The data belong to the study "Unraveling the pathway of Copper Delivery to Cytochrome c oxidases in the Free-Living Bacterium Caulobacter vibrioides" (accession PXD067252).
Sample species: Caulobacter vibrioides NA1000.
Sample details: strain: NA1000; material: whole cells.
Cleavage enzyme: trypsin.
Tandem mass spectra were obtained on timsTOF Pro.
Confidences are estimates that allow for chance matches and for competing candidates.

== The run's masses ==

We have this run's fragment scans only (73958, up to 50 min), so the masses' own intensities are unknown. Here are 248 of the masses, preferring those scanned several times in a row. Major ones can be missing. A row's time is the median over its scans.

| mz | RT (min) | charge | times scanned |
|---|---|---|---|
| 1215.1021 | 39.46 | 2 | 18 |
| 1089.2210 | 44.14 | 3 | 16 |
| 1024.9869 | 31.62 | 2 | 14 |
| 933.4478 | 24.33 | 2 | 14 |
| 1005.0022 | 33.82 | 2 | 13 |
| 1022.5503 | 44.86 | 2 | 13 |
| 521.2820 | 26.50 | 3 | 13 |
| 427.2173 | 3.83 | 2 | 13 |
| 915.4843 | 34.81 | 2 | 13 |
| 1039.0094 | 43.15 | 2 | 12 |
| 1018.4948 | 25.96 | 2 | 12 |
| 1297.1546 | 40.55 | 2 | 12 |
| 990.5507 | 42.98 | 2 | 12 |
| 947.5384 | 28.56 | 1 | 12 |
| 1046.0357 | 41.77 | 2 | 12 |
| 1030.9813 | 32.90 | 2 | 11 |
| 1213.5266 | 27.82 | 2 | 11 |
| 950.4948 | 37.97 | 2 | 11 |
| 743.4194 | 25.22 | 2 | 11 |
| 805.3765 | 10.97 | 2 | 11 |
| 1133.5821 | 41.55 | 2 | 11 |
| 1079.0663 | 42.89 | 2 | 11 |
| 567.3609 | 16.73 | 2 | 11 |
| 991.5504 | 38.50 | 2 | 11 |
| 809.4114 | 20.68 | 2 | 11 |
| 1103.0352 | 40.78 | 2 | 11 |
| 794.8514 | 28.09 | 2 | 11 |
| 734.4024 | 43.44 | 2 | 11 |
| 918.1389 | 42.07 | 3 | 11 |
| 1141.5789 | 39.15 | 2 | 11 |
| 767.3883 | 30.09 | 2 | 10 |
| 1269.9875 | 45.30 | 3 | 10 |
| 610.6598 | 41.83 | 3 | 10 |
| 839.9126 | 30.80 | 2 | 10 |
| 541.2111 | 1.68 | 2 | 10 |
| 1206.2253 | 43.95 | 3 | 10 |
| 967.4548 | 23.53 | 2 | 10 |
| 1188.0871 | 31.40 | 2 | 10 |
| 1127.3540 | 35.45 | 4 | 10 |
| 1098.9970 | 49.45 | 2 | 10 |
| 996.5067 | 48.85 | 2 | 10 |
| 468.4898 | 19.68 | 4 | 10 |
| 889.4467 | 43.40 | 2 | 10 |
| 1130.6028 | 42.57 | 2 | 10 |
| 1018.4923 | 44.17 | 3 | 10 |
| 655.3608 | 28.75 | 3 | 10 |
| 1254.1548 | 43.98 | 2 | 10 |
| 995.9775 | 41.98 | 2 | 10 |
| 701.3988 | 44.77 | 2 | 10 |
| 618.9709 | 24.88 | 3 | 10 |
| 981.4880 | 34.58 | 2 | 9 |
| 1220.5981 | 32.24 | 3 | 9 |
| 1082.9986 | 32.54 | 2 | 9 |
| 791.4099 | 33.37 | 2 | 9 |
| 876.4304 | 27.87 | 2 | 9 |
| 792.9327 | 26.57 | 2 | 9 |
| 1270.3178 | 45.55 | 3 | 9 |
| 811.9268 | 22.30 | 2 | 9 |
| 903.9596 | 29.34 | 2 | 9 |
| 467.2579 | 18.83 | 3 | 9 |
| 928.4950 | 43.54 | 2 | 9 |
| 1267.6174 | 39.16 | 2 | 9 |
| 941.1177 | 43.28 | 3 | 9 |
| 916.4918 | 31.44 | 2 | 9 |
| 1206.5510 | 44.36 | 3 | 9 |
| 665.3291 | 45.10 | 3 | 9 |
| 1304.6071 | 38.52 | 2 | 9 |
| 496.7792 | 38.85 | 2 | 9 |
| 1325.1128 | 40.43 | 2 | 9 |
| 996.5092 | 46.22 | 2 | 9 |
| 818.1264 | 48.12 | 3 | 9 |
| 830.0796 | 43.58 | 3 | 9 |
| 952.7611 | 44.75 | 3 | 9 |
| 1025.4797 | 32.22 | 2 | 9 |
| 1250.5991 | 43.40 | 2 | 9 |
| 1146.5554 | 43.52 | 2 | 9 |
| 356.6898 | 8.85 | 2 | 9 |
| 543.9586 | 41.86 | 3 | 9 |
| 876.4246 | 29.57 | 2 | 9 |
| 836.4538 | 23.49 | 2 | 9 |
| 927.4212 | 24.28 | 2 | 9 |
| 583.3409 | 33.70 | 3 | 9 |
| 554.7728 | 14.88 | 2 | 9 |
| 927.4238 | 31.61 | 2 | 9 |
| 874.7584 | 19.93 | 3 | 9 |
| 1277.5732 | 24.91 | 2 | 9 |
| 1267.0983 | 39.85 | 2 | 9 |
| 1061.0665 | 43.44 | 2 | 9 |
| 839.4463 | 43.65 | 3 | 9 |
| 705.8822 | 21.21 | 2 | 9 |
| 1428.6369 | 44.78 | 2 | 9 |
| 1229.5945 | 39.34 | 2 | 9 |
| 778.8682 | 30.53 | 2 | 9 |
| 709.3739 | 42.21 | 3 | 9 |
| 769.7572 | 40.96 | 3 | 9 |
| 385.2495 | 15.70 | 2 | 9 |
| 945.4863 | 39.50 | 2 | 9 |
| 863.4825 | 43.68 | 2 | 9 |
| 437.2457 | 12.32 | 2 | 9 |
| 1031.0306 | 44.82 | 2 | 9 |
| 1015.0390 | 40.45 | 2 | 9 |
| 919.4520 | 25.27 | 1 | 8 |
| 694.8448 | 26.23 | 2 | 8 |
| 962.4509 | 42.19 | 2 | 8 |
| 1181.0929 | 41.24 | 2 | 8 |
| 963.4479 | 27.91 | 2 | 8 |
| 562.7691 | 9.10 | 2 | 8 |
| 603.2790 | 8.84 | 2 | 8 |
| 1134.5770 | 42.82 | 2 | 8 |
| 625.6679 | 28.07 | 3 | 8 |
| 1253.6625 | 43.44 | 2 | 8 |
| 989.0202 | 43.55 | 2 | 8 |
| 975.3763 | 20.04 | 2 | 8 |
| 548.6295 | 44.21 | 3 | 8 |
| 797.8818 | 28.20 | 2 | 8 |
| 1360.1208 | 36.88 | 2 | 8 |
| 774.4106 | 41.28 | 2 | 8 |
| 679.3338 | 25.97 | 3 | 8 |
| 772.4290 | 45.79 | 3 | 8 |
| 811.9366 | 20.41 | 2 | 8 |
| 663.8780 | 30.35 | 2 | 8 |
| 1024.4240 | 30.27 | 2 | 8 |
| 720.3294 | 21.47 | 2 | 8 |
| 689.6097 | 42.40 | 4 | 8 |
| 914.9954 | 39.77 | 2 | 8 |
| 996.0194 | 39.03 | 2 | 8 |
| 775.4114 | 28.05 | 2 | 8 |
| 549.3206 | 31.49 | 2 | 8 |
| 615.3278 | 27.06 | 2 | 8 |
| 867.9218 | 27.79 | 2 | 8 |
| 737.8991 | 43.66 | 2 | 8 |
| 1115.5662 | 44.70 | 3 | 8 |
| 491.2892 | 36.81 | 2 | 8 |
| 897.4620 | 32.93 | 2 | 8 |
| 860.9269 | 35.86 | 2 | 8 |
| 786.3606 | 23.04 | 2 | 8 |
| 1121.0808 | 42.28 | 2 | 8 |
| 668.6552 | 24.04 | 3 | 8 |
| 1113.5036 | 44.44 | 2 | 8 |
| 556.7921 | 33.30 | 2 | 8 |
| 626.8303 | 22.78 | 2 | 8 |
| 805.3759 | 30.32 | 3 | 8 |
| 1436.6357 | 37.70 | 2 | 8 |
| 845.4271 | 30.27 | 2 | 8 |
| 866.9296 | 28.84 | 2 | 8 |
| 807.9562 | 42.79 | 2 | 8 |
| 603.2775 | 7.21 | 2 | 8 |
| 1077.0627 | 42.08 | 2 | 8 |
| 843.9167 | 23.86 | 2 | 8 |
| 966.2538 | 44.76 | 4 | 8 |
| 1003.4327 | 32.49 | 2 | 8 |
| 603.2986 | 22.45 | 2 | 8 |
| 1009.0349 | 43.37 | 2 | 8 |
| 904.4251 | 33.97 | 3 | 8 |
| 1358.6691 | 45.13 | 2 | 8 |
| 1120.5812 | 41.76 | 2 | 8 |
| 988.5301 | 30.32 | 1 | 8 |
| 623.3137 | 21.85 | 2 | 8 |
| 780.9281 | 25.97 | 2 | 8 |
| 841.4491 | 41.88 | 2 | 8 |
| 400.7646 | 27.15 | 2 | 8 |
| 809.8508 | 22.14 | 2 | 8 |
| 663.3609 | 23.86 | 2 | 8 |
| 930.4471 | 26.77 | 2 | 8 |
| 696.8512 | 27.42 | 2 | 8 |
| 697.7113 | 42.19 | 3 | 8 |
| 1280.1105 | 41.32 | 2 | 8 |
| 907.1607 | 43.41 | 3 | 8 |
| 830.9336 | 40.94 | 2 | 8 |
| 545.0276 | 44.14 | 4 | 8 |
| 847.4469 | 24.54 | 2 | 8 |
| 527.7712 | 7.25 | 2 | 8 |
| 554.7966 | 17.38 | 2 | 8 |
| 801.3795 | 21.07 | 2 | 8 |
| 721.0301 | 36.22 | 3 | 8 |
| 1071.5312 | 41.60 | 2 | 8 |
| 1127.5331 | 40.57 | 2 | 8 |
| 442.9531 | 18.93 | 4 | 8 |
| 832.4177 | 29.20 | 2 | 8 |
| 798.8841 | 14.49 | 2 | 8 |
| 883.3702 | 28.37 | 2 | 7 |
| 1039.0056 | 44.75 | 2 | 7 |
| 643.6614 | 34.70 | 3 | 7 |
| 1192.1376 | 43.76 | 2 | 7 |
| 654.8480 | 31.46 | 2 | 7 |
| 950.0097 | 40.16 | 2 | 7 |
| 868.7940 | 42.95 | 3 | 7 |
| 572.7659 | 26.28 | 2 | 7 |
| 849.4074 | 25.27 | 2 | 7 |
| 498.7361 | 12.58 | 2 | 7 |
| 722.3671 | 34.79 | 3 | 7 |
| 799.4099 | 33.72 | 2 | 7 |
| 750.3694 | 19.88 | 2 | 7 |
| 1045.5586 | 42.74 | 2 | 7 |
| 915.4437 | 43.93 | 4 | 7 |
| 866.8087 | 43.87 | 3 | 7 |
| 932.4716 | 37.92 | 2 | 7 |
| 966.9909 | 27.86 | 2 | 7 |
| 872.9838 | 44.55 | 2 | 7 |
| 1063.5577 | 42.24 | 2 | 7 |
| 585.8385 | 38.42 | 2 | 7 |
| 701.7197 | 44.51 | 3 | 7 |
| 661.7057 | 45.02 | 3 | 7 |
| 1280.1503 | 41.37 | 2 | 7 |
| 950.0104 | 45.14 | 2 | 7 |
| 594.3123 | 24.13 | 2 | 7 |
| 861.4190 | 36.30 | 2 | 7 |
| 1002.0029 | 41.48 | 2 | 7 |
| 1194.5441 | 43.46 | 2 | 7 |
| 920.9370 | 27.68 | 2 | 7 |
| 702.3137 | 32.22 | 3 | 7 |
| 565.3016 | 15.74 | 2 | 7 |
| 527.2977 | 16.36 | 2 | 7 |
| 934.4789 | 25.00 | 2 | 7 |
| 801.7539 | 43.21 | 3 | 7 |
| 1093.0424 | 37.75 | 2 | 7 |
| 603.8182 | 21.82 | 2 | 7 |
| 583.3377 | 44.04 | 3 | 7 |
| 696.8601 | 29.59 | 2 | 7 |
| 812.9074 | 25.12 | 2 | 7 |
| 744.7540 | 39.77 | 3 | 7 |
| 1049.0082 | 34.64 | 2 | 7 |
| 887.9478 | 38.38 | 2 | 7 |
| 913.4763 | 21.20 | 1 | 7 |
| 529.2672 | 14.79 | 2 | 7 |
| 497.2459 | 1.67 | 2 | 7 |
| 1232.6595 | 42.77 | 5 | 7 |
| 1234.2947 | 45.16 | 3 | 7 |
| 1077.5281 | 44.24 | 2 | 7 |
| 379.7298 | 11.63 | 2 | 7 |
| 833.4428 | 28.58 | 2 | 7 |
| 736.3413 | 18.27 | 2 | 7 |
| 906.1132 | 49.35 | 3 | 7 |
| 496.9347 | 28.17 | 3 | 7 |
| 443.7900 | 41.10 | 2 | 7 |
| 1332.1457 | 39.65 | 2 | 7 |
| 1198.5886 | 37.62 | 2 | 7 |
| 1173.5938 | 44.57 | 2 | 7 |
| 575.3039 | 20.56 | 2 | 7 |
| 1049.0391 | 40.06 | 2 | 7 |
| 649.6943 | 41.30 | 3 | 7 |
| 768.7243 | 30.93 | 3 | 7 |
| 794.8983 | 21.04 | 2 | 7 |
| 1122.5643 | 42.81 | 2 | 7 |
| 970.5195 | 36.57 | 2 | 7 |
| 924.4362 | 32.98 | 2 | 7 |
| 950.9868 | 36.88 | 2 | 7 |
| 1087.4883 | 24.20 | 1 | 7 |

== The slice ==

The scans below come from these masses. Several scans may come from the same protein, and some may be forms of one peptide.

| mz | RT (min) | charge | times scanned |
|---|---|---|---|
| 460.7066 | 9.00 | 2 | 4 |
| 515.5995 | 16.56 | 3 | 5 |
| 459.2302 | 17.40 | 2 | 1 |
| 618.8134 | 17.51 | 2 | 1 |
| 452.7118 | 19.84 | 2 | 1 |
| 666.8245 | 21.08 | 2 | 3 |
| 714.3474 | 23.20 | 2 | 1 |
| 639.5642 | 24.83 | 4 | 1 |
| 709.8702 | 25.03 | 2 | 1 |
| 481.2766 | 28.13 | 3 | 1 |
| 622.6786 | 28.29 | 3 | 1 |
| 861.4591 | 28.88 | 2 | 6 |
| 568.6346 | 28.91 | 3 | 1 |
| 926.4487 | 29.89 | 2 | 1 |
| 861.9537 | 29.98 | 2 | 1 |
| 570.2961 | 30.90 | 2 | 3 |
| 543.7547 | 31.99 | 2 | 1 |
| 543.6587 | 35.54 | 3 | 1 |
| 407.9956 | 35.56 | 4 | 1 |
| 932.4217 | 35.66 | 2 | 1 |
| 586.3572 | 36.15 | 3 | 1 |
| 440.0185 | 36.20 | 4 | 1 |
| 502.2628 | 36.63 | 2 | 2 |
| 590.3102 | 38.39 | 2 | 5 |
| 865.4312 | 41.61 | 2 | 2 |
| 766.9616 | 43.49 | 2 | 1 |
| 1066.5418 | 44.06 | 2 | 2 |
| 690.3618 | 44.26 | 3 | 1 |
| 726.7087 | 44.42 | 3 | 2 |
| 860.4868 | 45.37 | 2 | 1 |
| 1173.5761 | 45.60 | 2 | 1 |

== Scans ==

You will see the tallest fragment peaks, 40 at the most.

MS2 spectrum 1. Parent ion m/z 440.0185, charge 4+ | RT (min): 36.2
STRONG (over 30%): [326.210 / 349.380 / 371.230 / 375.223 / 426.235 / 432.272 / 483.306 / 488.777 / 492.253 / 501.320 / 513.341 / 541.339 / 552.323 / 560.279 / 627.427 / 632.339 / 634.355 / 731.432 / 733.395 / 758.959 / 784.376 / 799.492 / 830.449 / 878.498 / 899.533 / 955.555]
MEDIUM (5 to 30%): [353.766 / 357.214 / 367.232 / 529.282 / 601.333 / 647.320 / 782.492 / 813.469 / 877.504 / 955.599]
Fragment ions:
y3-H2O: 357.214
b3: 371.230
y3: 375.223
internal-KPFK: 501.320
a5: 513.341
b5: 541.339
y9^2+: 552.323
internal-PFKLD: 601.333
y6: 731.432
y7: 878.498
Proposed peptide: KIEAVIKPFKLDEVK (0.90)

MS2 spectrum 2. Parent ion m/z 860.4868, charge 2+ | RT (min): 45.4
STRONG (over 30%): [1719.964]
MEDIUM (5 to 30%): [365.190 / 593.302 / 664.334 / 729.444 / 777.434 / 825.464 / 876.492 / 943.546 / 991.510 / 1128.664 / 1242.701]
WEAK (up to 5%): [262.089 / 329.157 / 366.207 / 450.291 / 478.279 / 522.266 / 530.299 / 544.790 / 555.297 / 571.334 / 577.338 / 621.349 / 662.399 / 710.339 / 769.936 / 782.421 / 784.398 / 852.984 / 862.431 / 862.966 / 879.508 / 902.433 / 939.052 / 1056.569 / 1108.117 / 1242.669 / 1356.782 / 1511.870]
Fragment ions:
b4: 365.190
b5: 478.279
b11^2+: 544.790
b6: 593.302
b7: 664.334
y7: 729.444
b8: 777.434
b9: 876.492
y9: 943.546
b10: 991.510
y12: 1242.701
y15: 1511.870
p: 1719.964
Proposed peptide: AHGVIDAIVDPLTSALK (0.99)

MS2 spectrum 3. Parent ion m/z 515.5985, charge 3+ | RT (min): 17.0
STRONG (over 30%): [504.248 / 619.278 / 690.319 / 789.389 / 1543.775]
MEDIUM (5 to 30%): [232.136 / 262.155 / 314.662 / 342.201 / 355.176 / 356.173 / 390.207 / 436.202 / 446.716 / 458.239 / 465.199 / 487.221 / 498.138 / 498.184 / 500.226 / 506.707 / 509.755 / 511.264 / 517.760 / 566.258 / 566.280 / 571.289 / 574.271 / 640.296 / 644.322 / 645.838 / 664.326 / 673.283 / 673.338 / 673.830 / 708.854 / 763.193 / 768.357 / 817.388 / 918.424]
Fragment ions:
y4: 355.176
y6: 511.264
b9^2+: 517.760
y11^2+: 574.271
y7: 640.296
y13-H2O^2+: 664.326
y13^2+: 673.338
y14^2+: 708.854
y8: 768.357
Proposed peptide: KAPTHEIQEGVAAGH (0.99)

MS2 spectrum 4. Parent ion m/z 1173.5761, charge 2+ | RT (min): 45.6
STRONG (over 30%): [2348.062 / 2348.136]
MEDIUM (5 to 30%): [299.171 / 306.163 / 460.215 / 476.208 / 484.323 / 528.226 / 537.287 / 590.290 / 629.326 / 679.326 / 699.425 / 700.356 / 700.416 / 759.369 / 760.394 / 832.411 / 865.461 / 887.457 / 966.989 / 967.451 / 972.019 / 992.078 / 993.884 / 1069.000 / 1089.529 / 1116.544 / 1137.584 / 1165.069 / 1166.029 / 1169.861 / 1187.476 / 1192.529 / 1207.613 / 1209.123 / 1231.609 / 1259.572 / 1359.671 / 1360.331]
Fragment ions:
y4: 476.208
b8: 629.326
b9: 700.356
y8: 887.457
p-NH3^2+: 1165.069
y11: 1231.609
Proposed peptide: AVTAASAGAMNAVC[+57.0215]LAQGLIDEGR (0.60); alternatively something else (0.40)

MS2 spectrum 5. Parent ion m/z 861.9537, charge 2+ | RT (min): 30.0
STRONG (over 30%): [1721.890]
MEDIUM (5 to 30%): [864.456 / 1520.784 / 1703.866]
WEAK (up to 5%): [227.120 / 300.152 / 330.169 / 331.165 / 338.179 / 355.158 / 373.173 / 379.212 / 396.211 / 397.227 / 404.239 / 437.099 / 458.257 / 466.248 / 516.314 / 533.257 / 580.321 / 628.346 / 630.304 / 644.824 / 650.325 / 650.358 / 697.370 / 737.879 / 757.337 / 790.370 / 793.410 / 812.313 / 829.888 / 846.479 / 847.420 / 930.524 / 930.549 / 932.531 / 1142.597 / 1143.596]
Fragment ions:
b3: 330.169
b4: 458.257
y6: 516.314
b6: 630.304
y14^2+: 697.370
y10: 930.524
Proposed peptide: TVEKDGYTALQ[+0.9840]LGAGAK (0.30); alternatively something else (0.70)

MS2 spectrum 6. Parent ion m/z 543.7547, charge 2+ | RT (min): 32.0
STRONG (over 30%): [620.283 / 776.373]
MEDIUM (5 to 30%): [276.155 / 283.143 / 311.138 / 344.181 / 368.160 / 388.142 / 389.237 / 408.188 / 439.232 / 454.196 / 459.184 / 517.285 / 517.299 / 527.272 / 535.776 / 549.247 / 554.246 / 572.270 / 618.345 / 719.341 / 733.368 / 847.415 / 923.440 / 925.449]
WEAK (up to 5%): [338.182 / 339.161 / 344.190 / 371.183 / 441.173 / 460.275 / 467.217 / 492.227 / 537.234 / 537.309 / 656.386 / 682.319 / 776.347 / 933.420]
Fragment ions:
a2: 283.143
b2: 311.138
b3: 368.160
y4: 492.227
y5: 549.247
y6: 620.283
y7: 719.341
y8: 776.373
y9: 923.440
Proposed peptide: YFGVAGMADR (0.99)

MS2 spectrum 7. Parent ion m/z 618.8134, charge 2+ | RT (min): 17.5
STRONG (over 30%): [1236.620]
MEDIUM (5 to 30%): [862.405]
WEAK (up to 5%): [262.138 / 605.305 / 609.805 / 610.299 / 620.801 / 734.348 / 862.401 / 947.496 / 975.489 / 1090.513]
Fragment ions:
y2: 262.138
b5: 605.305
p-H2O^2+: 609.805
p-NH3^2+: 610.299
b6: 734.348
b7: 862.405
a8: 947.496
b8: 975.489
b9: 1090.513
p: 1236.620
Proposed peptide: YREGVEQIDK (0.99)

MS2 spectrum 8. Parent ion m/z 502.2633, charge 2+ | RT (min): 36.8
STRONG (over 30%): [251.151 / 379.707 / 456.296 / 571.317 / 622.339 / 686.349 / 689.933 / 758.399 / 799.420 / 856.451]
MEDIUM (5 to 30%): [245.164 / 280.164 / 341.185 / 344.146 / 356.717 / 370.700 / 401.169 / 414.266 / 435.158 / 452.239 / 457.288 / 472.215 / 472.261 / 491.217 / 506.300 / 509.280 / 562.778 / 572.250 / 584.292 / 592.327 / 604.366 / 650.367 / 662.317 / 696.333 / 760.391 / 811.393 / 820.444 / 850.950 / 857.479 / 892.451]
Fragment ions:
internal-LDD: 344.146
internal-GLDD: 401.169
y4: 456.296
y5: 571.317
y6: 686.349
y7: 799.420
b8-H2O: 811.393
y8: 856.451
Proposed peptide: FGLDDPLAR (0.99)

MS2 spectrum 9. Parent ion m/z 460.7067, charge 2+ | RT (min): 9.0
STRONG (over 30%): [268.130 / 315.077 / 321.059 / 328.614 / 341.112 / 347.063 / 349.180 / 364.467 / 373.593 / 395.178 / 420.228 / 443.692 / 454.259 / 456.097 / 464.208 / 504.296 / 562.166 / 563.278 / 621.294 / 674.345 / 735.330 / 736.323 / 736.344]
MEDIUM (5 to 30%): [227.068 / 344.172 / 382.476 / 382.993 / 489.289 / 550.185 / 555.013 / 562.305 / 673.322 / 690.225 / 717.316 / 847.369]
Fragment ions:
y6: 736.323
Proposed peptide: SPGEIM[+15.9949]DR (0.60); alternatively something else (0.40)

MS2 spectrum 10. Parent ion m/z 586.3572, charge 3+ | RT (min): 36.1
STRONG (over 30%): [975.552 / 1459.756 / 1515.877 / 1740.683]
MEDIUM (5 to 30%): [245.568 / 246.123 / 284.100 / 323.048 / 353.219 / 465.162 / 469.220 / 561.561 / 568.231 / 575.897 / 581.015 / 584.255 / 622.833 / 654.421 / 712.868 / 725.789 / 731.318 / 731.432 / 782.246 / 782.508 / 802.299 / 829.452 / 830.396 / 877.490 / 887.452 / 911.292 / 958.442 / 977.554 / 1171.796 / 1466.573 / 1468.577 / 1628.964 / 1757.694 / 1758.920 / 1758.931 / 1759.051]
Fragment ions:
b3-H2O: 353.219
b6: 654.421
y6: 731.432
b7: 782.508
y8: 975.552
y13: 1515.877
y14: 1628.964
Proposed peptide: KIEAVIKPFKLDEVK (0.90)

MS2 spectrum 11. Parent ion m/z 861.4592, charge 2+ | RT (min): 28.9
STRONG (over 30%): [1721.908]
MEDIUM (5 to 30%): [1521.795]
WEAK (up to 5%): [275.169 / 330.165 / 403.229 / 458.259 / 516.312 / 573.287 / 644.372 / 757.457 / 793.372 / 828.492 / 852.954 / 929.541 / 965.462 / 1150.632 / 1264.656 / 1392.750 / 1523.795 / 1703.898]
Fragment ions:
y3: 275.169
b3: 330.165
y5: 403.229
b4: 458.259
y6: 516.312
b5: 573.287
y7: 644.372
y8: 757.457
b7: 793.372
y9: 828.492
y10: 929.541
b9: 965.462
y13: 1264.656
y14: 1392.750
y15: 1521.795
p: 1721.908
Proposed peptide: TVEKDGYTALQLGAGAK (0.99)

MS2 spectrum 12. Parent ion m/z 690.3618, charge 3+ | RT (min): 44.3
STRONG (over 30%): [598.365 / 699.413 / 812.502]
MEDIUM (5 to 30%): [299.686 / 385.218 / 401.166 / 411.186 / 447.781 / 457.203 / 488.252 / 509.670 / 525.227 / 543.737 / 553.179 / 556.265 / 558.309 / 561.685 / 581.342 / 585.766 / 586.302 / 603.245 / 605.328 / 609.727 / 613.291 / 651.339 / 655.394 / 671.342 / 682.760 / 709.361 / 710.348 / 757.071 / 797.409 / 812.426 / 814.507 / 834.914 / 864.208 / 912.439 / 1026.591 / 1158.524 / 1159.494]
Fragment ions:
y5^2+: 299.686
y3-NH3: 385.218
b4-NH3: 411.186
b5: 556.265
y5-NH3: 581.342
y5: 598.365
b6: 613.291
y6: 699.413
b8: 797.409
y15-H2O^2+: 812.426
y7: 812.502
b9: 912.439
y9: 1026.591
Proposed peptide: LNEAQGLADMDVLTPVLNR (0.99)

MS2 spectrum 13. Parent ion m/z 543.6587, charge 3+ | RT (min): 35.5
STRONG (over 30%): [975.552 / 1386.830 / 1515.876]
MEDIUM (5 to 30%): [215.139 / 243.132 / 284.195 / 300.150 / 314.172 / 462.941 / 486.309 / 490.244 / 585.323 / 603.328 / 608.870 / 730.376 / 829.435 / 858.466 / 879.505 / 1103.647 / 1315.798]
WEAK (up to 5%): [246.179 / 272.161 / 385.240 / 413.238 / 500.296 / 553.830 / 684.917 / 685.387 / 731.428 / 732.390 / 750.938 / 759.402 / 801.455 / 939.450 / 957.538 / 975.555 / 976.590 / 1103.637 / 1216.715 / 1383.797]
Against scan 10, this peptide measures about 128.10 Da lighter. The peaks in common include scan 10's y6, y8 and y13.
Fragment ions:
a2: 215.139
b2: 243.132
y2: 246.179
internal-AVI: 284.195
b3: 314.172
b4: 413.238
internal-IKPF: 486.309
y4: 490.244
y5-H2O: 585.323
y5: 603.328
y10^2+: 608.870
y12-H2O^2+: 684.917
internal-PFKLDE: 730.376
y6: 731.428
y8-H2O: 957.538
y8: 975.552
y9: 1103.647
y10: 1216.715
y11: 1315.798
b12: 1383.797
y12: 1386.830
y13: 1515.876
Proposed peptide: IEAVIKPFKLDEVK (0.99)

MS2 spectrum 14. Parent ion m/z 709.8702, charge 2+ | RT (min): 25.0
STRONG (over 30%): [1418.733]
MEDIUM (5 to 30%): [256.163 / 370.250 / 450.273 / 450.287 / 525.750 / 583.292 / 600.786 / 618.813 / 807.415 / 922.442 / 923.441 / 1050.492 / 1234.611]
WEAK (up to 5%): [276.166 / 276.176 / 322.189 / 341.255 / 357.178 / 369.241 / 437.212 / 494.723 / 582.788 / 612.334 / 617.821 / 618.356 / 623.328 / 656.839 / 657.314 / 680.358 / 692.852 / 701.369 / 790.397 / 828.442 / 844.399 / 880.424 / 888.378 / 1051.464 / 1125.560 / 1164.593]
Fragment ions:
b3: 256.163
internal-LQD: 357.178
y3: 450.287
y8^2+: 525.750
b6: 612.334
y10^2+: 617.821
p-NH3^2+: 701.369
y6-NH3: 790.397
y6: 807.415
y7: 922.442
y7 isotope: 923.441
y8: 1050.492
b10: 1125.560
y10: 1234.611
p: 1418.733
Proposed peptide: ALALQDQNDRFK (0.99)

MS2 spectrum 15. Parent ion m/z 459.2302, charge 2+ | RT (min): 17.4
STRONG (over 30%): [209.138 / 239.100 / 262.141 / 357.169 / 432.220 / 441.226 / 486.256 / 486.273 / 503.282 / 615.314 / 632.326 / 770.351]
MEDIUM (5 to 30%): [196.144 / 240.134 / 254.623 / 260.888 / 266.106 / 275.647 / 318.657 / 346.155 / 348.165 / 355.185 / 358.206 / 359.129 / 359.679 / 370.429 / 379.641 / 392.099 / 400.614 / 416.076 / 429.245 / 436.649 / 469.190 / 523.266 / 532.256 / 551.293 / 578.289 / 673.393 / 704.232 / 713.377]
Fragment ions:
y2: 262.141
y4-NH3: 486.256
y4: 503.282
y5: 632.326
y6-H2O: 713.377
Proposed peptide: EGVEQIDK (0.90)

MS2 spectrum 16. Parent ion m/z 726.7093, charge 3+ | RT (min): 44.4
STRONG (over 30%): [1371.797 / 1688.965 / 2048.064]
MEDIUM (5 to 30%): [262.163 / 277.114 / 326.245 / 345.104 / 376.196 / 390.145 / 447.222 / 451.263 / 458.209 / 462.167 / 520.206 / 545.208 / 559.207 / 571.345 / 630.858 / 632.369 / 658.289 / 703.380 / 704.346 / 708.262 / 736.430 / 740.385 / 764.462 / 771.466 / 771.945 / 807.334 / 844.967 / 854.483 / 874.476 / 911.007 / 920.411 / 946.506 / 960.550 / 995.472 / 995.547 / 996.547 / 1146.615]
Fragment ions:
internal-VLL: 326.245
internal-EFAV: 447.222
y6: 632.369
b7: 708.262
b8: 807.334
y16^2+: 844.967
b9: 920.411
y9: 946.506
y19^2+: 995.547
y13: 1371.797
y16: 1688.965
Proposed peptide: MGGDEFAVLLAQADKETALAK (0.90)

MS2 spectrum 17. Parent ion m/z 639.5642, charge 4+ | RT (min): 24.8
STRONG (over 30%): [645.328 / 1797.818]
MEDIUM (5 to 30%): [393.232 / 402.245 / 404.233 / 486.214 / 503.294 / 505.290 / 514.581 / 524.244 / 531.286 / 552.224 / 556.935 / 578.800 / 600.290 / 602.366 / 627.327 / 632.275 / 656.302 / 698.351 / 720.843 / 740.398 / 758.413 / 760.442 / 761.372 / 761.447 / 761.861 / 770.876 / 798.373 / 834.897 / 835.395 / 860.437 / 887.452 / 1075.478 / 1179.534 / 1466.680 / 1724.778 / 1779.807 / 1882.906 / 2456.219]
Fragment ions: none made
Proposed peptide: none found

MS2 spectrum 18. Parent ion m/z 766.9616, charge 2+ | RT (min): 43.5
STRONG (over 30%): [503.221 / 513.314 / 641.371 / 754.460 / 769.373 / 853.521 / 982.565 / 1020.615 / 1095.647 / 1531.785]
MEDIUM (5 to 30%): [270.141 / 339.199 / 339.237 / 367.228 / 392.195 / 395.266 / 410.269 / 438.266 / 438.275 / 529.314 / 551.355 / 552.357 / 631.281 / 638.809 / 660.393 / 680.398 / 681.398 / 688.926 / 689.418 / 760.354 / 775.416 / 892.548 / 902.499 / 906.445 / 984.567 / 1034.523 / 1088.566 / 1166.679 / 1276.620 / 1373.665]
Fragment ions:
internal-LQP: 339.199
a4: 339.237
b4: 367.228
internal-PIAI: 395.266
b5: 438.275
y4: 513.314
b6: 551.355
y5: 641.371
b7: 680.398
y12^2+: 688.926
y6: 754.460
y7: 853.521
b9: 892.548
y8: 982.565
b10: 1020.615
y9: 1095.647
y10: 1166.679
Proposed peptide: VGPIAIEVLQPLQR (0.99)

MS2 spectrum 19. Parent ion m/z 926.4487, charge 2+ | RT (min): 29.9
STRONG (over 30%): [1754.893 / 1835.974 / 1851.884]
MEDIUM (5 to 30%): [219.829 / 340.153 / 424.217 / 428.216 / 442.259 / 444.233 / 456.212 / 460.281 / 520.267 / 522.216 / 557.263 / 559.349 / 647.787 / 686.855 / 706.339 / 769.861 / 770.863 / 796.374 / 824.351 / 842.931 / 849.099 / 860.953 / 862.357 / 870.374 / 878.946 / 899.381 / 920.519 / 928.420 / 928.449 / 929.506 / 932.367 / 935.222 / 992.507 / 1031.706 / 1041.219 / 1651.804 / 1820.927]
Fragment ions:
b4-H2O: 424.217
y4-H2O: 442.259
y4: 460.281
b5: 557.263
y5: 559.349
y14^2+: 769.861
y9: 992.507
y15: 1651.804
p: 1851.884
Proposed peptide: EALQDM[+15.9949]GVQGM[+15.9949]TVLEAK (0.90)

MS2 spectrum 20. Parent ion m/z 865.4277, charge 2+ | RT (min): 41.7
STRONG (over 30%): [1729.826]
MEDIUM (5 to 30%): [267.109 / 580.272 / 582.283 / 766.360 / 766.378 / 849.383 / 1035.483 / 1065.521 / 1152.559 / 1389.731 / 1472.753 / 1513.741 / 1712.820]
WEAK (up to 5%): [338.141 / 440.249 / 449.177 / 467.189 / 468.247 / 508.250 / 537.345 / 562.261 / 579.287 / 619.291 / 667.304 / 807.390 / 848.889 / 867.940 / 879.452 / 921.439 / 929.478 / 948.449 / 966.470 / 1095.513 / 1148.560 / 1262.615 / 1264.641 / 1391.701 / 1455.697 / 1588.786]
Fragment ions:
a5: 440.249
b5: 468.247
y4: 508.250
y5-NH3: 562.261
y5: 579.287
b6: 582.283
y7: 807.390
y8: 921.439
y9: 1035.483
y10: 1148.560
y11: 1262.615
y13-NH3: 1455.697
y13: 1472.753
Proposed peptide: AADPLNLNNDLAEFGR (0.99)
Probably co-isolated: EHAELSWIFNC[+57.0215]VAR [z=2] - b2 267.109, b4 467.189, b5 580.272, b6 667.304, y6 766.360, y7 879.452, b8 966.470, y8 1065.521, y9 1152.559

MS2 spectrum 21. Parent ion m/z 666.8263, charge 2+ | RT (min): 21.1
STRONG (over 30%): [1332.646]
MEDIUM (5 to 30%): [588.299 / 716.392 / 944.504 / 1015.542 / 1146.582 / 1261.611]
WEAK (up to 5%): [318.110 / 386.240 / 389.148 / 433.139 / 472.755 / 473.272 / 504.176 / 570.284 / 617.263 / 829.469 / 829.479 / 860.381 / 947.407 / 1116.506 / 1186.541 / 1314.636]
Fragment ions:
b3: 318.110
y4: 386.240
b4: 389.148
internal-DMAD: 433.139
y9^2+: 472.755
y5: 473.272
b5: 504.176
y6-H2O: 570.284
y6: 588.299
b6: 617.263
y7: 716.392
y8: 829.479
b8: 860.381
y9: 944.504
b9: 947.407
y10: 1015.542
y11: 1146.582
b12: 1186.541
y12: 1261.611
p: 1332.646
Proposed peptide: ADMADLKDSPAAK (0.99)

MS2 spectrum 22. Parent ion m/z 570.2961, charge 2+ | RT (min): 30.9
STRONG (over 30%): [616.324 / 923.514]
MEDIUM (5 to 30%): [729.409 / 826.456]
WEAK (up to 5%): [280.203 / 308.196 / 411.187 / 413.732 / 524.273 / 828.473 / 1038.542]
Fragment ions:
internal-PPI: 308.196
b4: 411.187
y8^2+: 413.732
b5: 524.273
y6: 616.324
y7: 729.409
y8: 826.456
y9: 923.514
y10: 1038.542
Proposed peptide: TDPPIPMAAAR (0.99)

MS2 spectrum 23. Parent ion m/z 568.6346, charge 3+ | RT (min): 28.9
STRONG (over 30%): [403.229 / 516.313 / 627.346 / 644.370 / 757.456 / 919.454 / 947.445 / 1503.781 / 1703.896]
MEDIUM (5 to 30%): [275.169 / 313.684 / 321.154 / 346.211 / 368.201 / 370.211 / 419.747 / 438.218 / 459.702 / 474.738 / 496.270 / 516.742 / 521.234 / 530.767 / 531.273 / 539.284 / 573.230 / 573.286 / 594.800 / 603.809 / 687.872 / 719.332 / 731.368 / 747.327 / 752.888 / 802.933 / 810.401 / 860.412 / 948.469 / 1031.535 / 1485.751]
Against scan 11, this peptide measures about 18.02 Da lighter. The peaks in common include scan 11's b5, y3, y5, y6, y7 and y8. Moved by the same mass: that scan's b9 to 947.445, y15 to 1503.781.
Fragment ions:
y3: 275.169
y4: 346.211
internal-QLGA: 370.211
y5: 403.229
y6: 516.313
b10^2+: 530.767
b10^2+ isotope: 531.273
b5: 573.286
b11^2+: 594.800
y7-NH3: 627.346
y7: 644.370
y14^2+: 687.872
y8: 757.456
a9: 919.454
b9: 947.445
y15-H2O: 1485.751
y15: 1503.781
p: 1703.896
Proposed peptide: TVEKDGYT[-18.0106]ALQLGAGAK (0.75); alternatively something else (0.25)

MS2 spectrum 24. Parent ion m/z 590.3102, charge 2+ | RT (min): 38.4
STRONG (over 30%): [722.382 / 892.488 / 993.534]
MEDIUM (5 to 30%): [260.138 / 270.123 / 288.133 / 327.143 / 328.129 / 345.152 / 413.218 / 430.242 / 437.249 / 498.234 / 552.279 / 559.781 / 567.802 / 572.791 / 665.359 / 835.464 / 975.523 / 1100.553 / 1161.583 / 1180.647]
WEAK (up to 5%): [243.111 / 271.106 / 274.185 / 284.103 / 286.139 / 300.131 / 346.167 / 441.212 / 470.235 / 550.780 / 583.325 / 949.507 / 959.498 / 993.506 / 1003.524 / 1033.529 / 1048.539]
Fragment ions:
a2: 260.138
b2-H2O: 270.123
y2: 274.185
internal-GLD: 286.139
b2: 288.133
b3-H2O: 327.143
b3: 345.152
y3: 437.249
y4: 552.279
y5: 665.359
y6: 722.382
y7: 835.464
y8: 892.488
y9-H2O: 975.523
y9: 993.534
Proposed peptide: WTGLGLDYVR (0.99)

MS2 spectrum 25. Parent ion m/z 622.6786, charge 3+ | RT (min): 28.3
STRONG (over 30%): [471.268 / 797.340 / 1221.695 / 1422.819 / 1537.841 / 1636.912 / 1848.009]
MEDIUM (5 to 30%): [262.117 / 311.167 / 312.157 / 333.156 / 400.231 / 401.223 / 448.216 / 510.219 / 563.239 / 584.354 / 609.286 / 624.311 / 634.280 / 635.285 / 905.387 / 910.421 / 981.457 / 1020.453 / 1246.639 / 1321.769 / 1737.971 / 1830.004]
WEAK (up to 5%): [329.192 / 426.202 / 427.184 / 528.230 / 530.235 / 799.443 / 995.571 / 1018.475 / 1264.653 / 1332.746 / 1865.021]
Fragment ions:
b3-H2O: 311.167
b3-NH3: 312.157
y3: 329.192
y4: 400.231
b4-H2O: 426.202
b4-NH3: 427.184
y5: 471.268
b5-NH3: 528.230
y6: 584.354
y9: 799.443
y11: 995.571
b13-H2O: 1264.653
y14: 1321.769
y15: 1422.819
b16: 1537.841
y17: 1636.912
y18: 1737.971
Proposed peptide: QTVDTVARPVSGAIAAPGR (0.99)
Probably co-isolated: FNALYADTDGR [z=2] - b2 262.117, b3 333.156, y4 448.216, y5 563.239, y6 634.280, y7 797.340, y8 910.421

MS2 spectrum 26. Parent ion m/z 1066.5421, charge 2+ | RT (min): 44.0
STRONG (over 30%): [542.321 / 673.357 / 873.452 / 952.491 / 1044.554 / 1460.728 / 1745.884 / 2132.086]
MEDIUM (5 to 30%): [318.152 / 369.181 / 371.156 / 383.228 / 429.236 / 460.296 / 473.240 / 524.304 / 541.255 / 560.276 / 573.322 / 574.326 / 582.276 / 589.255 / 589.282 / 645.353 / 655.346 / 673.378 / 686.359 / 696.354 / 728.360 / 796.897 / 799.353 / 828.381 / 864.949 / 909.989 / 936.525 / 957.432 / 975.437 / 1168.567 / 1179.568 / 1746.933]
Fragment ions:
b4-H2O: 369.181
internal-SAPD: 371.156
y5: 573.322
internal-PDSAAF: 589.255
b9: 828.381
y17-NH3^2+: 864.949
y17^2+: 873.452
y19^2+: 952.491
b10-H2O: 957.432
b10: 975.437
y10: 1044.554
y17: 1745.884
Proposed peptide: EVSAPDSAAFLGLTEADLTPK (0.90)
Probably co-isolated: SIDILMPALSPTM[+15.9949]EEGTLAK [z=2] - b4 429.236, b5 542.321, b6 673.357, y14 1460.728

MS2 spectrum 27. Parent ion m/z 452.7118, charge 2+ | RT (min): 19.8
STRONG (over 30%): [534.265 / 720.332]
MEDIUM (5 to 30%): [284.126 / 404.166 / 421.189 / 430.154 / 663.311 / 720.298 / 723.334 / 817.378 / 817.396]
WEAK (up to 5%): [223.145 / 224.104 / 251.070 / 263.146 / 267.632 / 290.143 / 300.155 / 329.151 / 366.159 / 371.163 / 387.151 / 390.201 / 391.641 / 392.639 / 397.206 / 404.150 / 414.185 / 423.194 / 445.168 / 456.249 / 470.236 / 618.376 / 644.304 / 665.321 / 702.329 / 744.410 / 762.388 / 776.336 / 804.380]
Fragment ions:
b3-H2O: 224.104
internal-PGE: 284.126
y2: 290.143
internal-GEI: 300.155
b4: 371.163
internal-PGEI: 397.206
y3-NH3: 404.166
y3: 421.189
y4: 534.265
y5: 663.311
y6-H2O: 702.329
y6: 720.332
y7: 817.396
Proposed peptide: SPGEIMDR (0.99)

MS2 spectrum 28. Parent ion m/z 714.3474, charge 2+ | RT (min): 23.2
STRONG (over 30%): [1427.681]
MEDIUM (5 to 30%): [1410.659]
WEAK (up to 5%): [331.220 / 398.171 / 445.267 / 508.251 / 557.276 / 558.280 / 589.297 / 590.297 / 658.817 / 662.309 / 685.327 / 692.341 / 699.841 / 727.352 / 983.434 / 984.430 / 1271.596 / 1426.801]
Fragment ions:
y2: 331.220
b3: 398.171
y3: 445.267
y4-NH3: 557.276
y9^2+: 589.297
y10-NH3^2+: 662.309
b8: 983.434
b8 isotope: 984.430
p: 1427.681
Proposed peptide: SYFFTAHENRR (0.90)

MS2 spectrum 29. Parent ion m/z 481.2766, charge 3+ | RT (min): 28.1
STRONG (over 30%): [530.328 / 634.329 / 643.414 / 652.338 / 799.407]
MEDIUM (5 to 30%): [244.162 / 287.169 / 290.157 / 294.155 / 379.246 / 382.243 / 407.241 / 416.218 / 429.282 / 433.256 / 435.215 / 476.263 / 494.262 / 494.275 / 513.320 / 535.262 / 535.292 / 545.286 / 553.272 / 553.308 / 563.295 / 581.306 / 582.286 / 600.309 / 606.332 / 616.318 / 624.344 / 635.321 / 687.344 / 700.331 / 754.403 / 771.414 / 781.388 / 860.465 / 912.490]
Fragment ions:
y2: 244.162
internal-TGK: 287.169
b3: 294.155
a4: 379.246
b4: 407.241
y4: 429.282
b5-H2O: 476.263
b5: 494.275
y5: 530.328
a6: 553.308
b6-H2O: 563.295
b6: 581.306
a7: 624.344
b7-H2O: 634.329
y6: 643.414
b7: 652.338
a8: 771.414
b8-H2O: 781.388
b8: 799.407
b9: 912.490
Proposed peptide: VHGLSSAFLTGKPK (0.95)

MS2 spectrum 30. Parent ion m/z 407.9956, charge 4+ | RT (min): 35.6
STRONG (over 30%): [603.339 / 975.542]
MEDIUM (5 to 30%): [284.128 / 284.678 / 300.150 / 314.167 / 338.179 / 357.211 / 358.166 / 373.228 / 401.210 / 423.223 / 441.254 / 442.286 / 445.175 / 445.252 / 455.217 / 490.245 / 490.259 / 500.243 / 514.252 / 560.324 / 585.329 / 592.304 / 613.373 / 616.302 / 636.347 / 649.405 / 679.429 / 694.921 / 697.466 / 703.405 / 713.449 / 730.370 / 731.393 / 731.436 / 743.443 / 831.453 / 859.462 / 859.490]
Same neutral mass as scan 13, in a different charge state and at about the same time. Shared peaks include scan 13's b3, y4 and y8.
Fragment ions:
b3: 314.167
y3-H2O: 357.211
b8-NH3^2+: 441.254
y4: 490.245
internal-PFKLDE: 730.370
y8: 975.542
Proposed peptide: IEAVIKPFKLDEVK (0.90)

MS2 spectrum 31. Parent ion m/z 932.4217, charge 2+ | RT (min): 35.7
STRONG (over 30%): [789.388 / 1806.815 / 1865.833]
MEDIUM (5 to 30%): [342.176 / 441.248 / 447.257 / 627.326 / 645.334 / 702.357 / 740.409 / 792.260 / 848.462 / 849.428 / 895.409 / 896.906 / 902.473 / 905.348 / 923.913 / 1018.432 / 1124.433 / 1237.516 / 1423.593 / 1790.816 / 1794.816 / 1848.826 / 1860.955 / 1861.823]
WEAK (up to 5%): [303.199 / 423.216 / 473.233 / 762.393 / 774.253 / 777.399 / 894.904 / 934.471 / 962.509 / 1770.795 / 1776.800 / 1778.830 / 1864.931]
Fragment ions:
y3: 303.199
b4: 342.176
b5: 441.248
b6: 627.326
b7: 740.409
y16^2+: 896.906
p-NH3^2+: 923.913
y10: 1124.433
y11: 1237.516
y12: 1423.593
Proposed peptide: AAAQVWLDDC[+57.0215]GDC[+57.0215]VGVK (0.90)

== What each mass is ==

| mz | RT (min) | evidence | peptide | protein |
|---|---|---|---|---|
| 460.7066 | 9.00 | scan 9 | SPGEIM[+15.9949]DR (uncertain) | Patatin-like phospholipase (A0A0H3CD81), if the peptide is right |
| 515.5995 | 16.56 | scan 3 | KAPTHEIQEGVAAGH | Transporter, major facilitator superfamily (A0A0H3C7F8) |
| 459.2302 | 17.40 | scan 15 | EGVEQIDK | PilF-related tetratricopeptide repeat protein (A0A0H3C9T5) |
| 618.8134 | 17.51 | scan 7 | YREGVEQIDK | PilF-related tetratricopeptide repeat protein (A0A0H3C9T5) |
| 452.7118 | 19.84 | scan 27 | SPGEIMDR | Patatin-like phospholipase (A0A0H3CD81) |
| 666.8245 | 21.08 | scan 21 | ADMADLKDSPAAK | Lysozyme inhibitor LprI-like N-terminal domain-containing protein (A0A0H3CBD6) |
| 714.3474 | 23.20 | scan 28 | SYFFTAHENRR | mreC |
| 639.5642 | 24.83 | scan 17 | unlabelled | - |
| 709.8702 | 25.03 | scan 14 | ALALQDQNDRFK | mreC |
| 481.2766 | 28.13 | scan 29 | VHGLSSAFLTGKPK | dnaQ |
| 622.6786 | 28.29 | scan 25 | QTVDTVARPVSGAIAAPGR | mreC |
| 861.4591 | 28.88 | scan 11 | TVEKDGYTALQLGAGAK | rplC |
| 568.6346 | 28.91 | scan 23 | TVEKDGYT[-18.0106]ALQLGAGAK (uncertain) | rplC, if the peptide is right |
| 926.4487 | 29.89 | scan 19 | EALQDM[+15.9949]GVQGM[+15.9949]TVLEAK | glnB |
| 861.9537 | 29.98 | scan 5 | TVEKDGYTALQ[+0.9840]LGAGAK (only a guess) | rplC, if the peptide is right |
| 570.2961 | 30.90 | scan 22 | TDPPIPMAAAR | mreC |
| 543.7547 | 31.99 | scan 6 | YFGVAGMADR | Beta-lactamase family protein (A0A0H3CD04) |
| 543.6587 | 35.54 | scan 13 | IEAVIKPFKLDEVK | glnB |
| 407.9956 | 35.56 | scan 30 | IEAVIKPFKLDEVK | glnB |
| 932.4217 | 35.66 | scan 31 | AAAQVWLDDC[+57.0215]GDC[+57.0215]VGVK | Patatin-like phospholipase (A0A0H3CD81) |
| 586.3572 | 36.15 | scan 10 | KIEAVIKPFKLDEVK | glnB |
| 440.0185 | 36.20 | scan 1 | KIEAVIKPFKLDEVK | glnB |
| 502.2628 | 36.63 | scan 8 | FGLDDPLAR | Beta-lactamase family protein (A0A0H3CD04) |
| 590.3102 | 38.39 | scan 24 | WTGLGLDYVR | mreC |
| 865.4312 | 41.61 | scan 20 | AADPLNLNNDLAEFGR | Beta-lactamase family protein (A0A0H3CD04) |
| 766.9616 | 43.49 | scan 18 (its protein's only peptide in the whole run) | VGPIAIEVLQPLQR | Uncharacterized protein (A0A0H3C7S3) (rests on one peptide) |
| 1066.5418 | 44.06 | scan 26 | EVSAPDSAAFLGLTEADLTPK | diguanylate cyclase (F5CR26) |
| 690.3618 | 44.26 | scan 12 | LNEAQGLADMDVLTPVLNR | diguanylate cyclase (F5CR26) |
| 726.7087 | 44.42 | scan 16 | MGGDEFAVLLAQADKETALAK | diguanylate cyclase (F5CR26) |
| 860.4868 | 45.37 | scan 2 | AHGVIDAIVDPLTSALK | argJ |
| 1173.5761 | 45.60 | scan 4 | AVTAASAGAMNAVC[+57.0215]LAQGLIDEGR (uncertain) | Patatin-like phospholipase (A0A0H3CD81), if the peptide is right |

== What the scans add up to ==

- Scans 1, 10, 13, 19 and 30: 3 peptides of Nitrogen regulatory protein P-II (glnB, A0A0H3C8U4). These scans cover residues 3-34 of its 112 residues.
- Scans 6, 8 and 20: 3 peptides of Beta-lactamase family protein (CCNA_03743, A0A0H3CD04). These scans cover residues 125-134, 169-177 and 228-243 of its 479 residues.
- Scans 7 and 15: 2 peptides of PilF-related tetratricopeptide repeat protein (CCNA_02111, A0A0H3C9T5). These scans cover residues 117-126 of its 184 residues.
- Scans 12, 16 and 26: 3 peptides of diguanylate cyclase (F5CR26). These scans cover residues 30-50, 76-94 and 161-181 of its 237 residues.
- Scans 14, 22, 24, 25 and 28: 5 peptides of Cell shape-determining protein MreC (mreC, B8H610). These scans cover residues 52-91, 106-117 and 124-134 of its 346 residues.
- Scans 27 and 31: 2 peptides of Patatin-like phospholipase (CCNA_03494, A0A0H3CD81). These scans cover residues 244-251 and 327-343 of its 353 residues. Scans 4 and 9 may belong here too.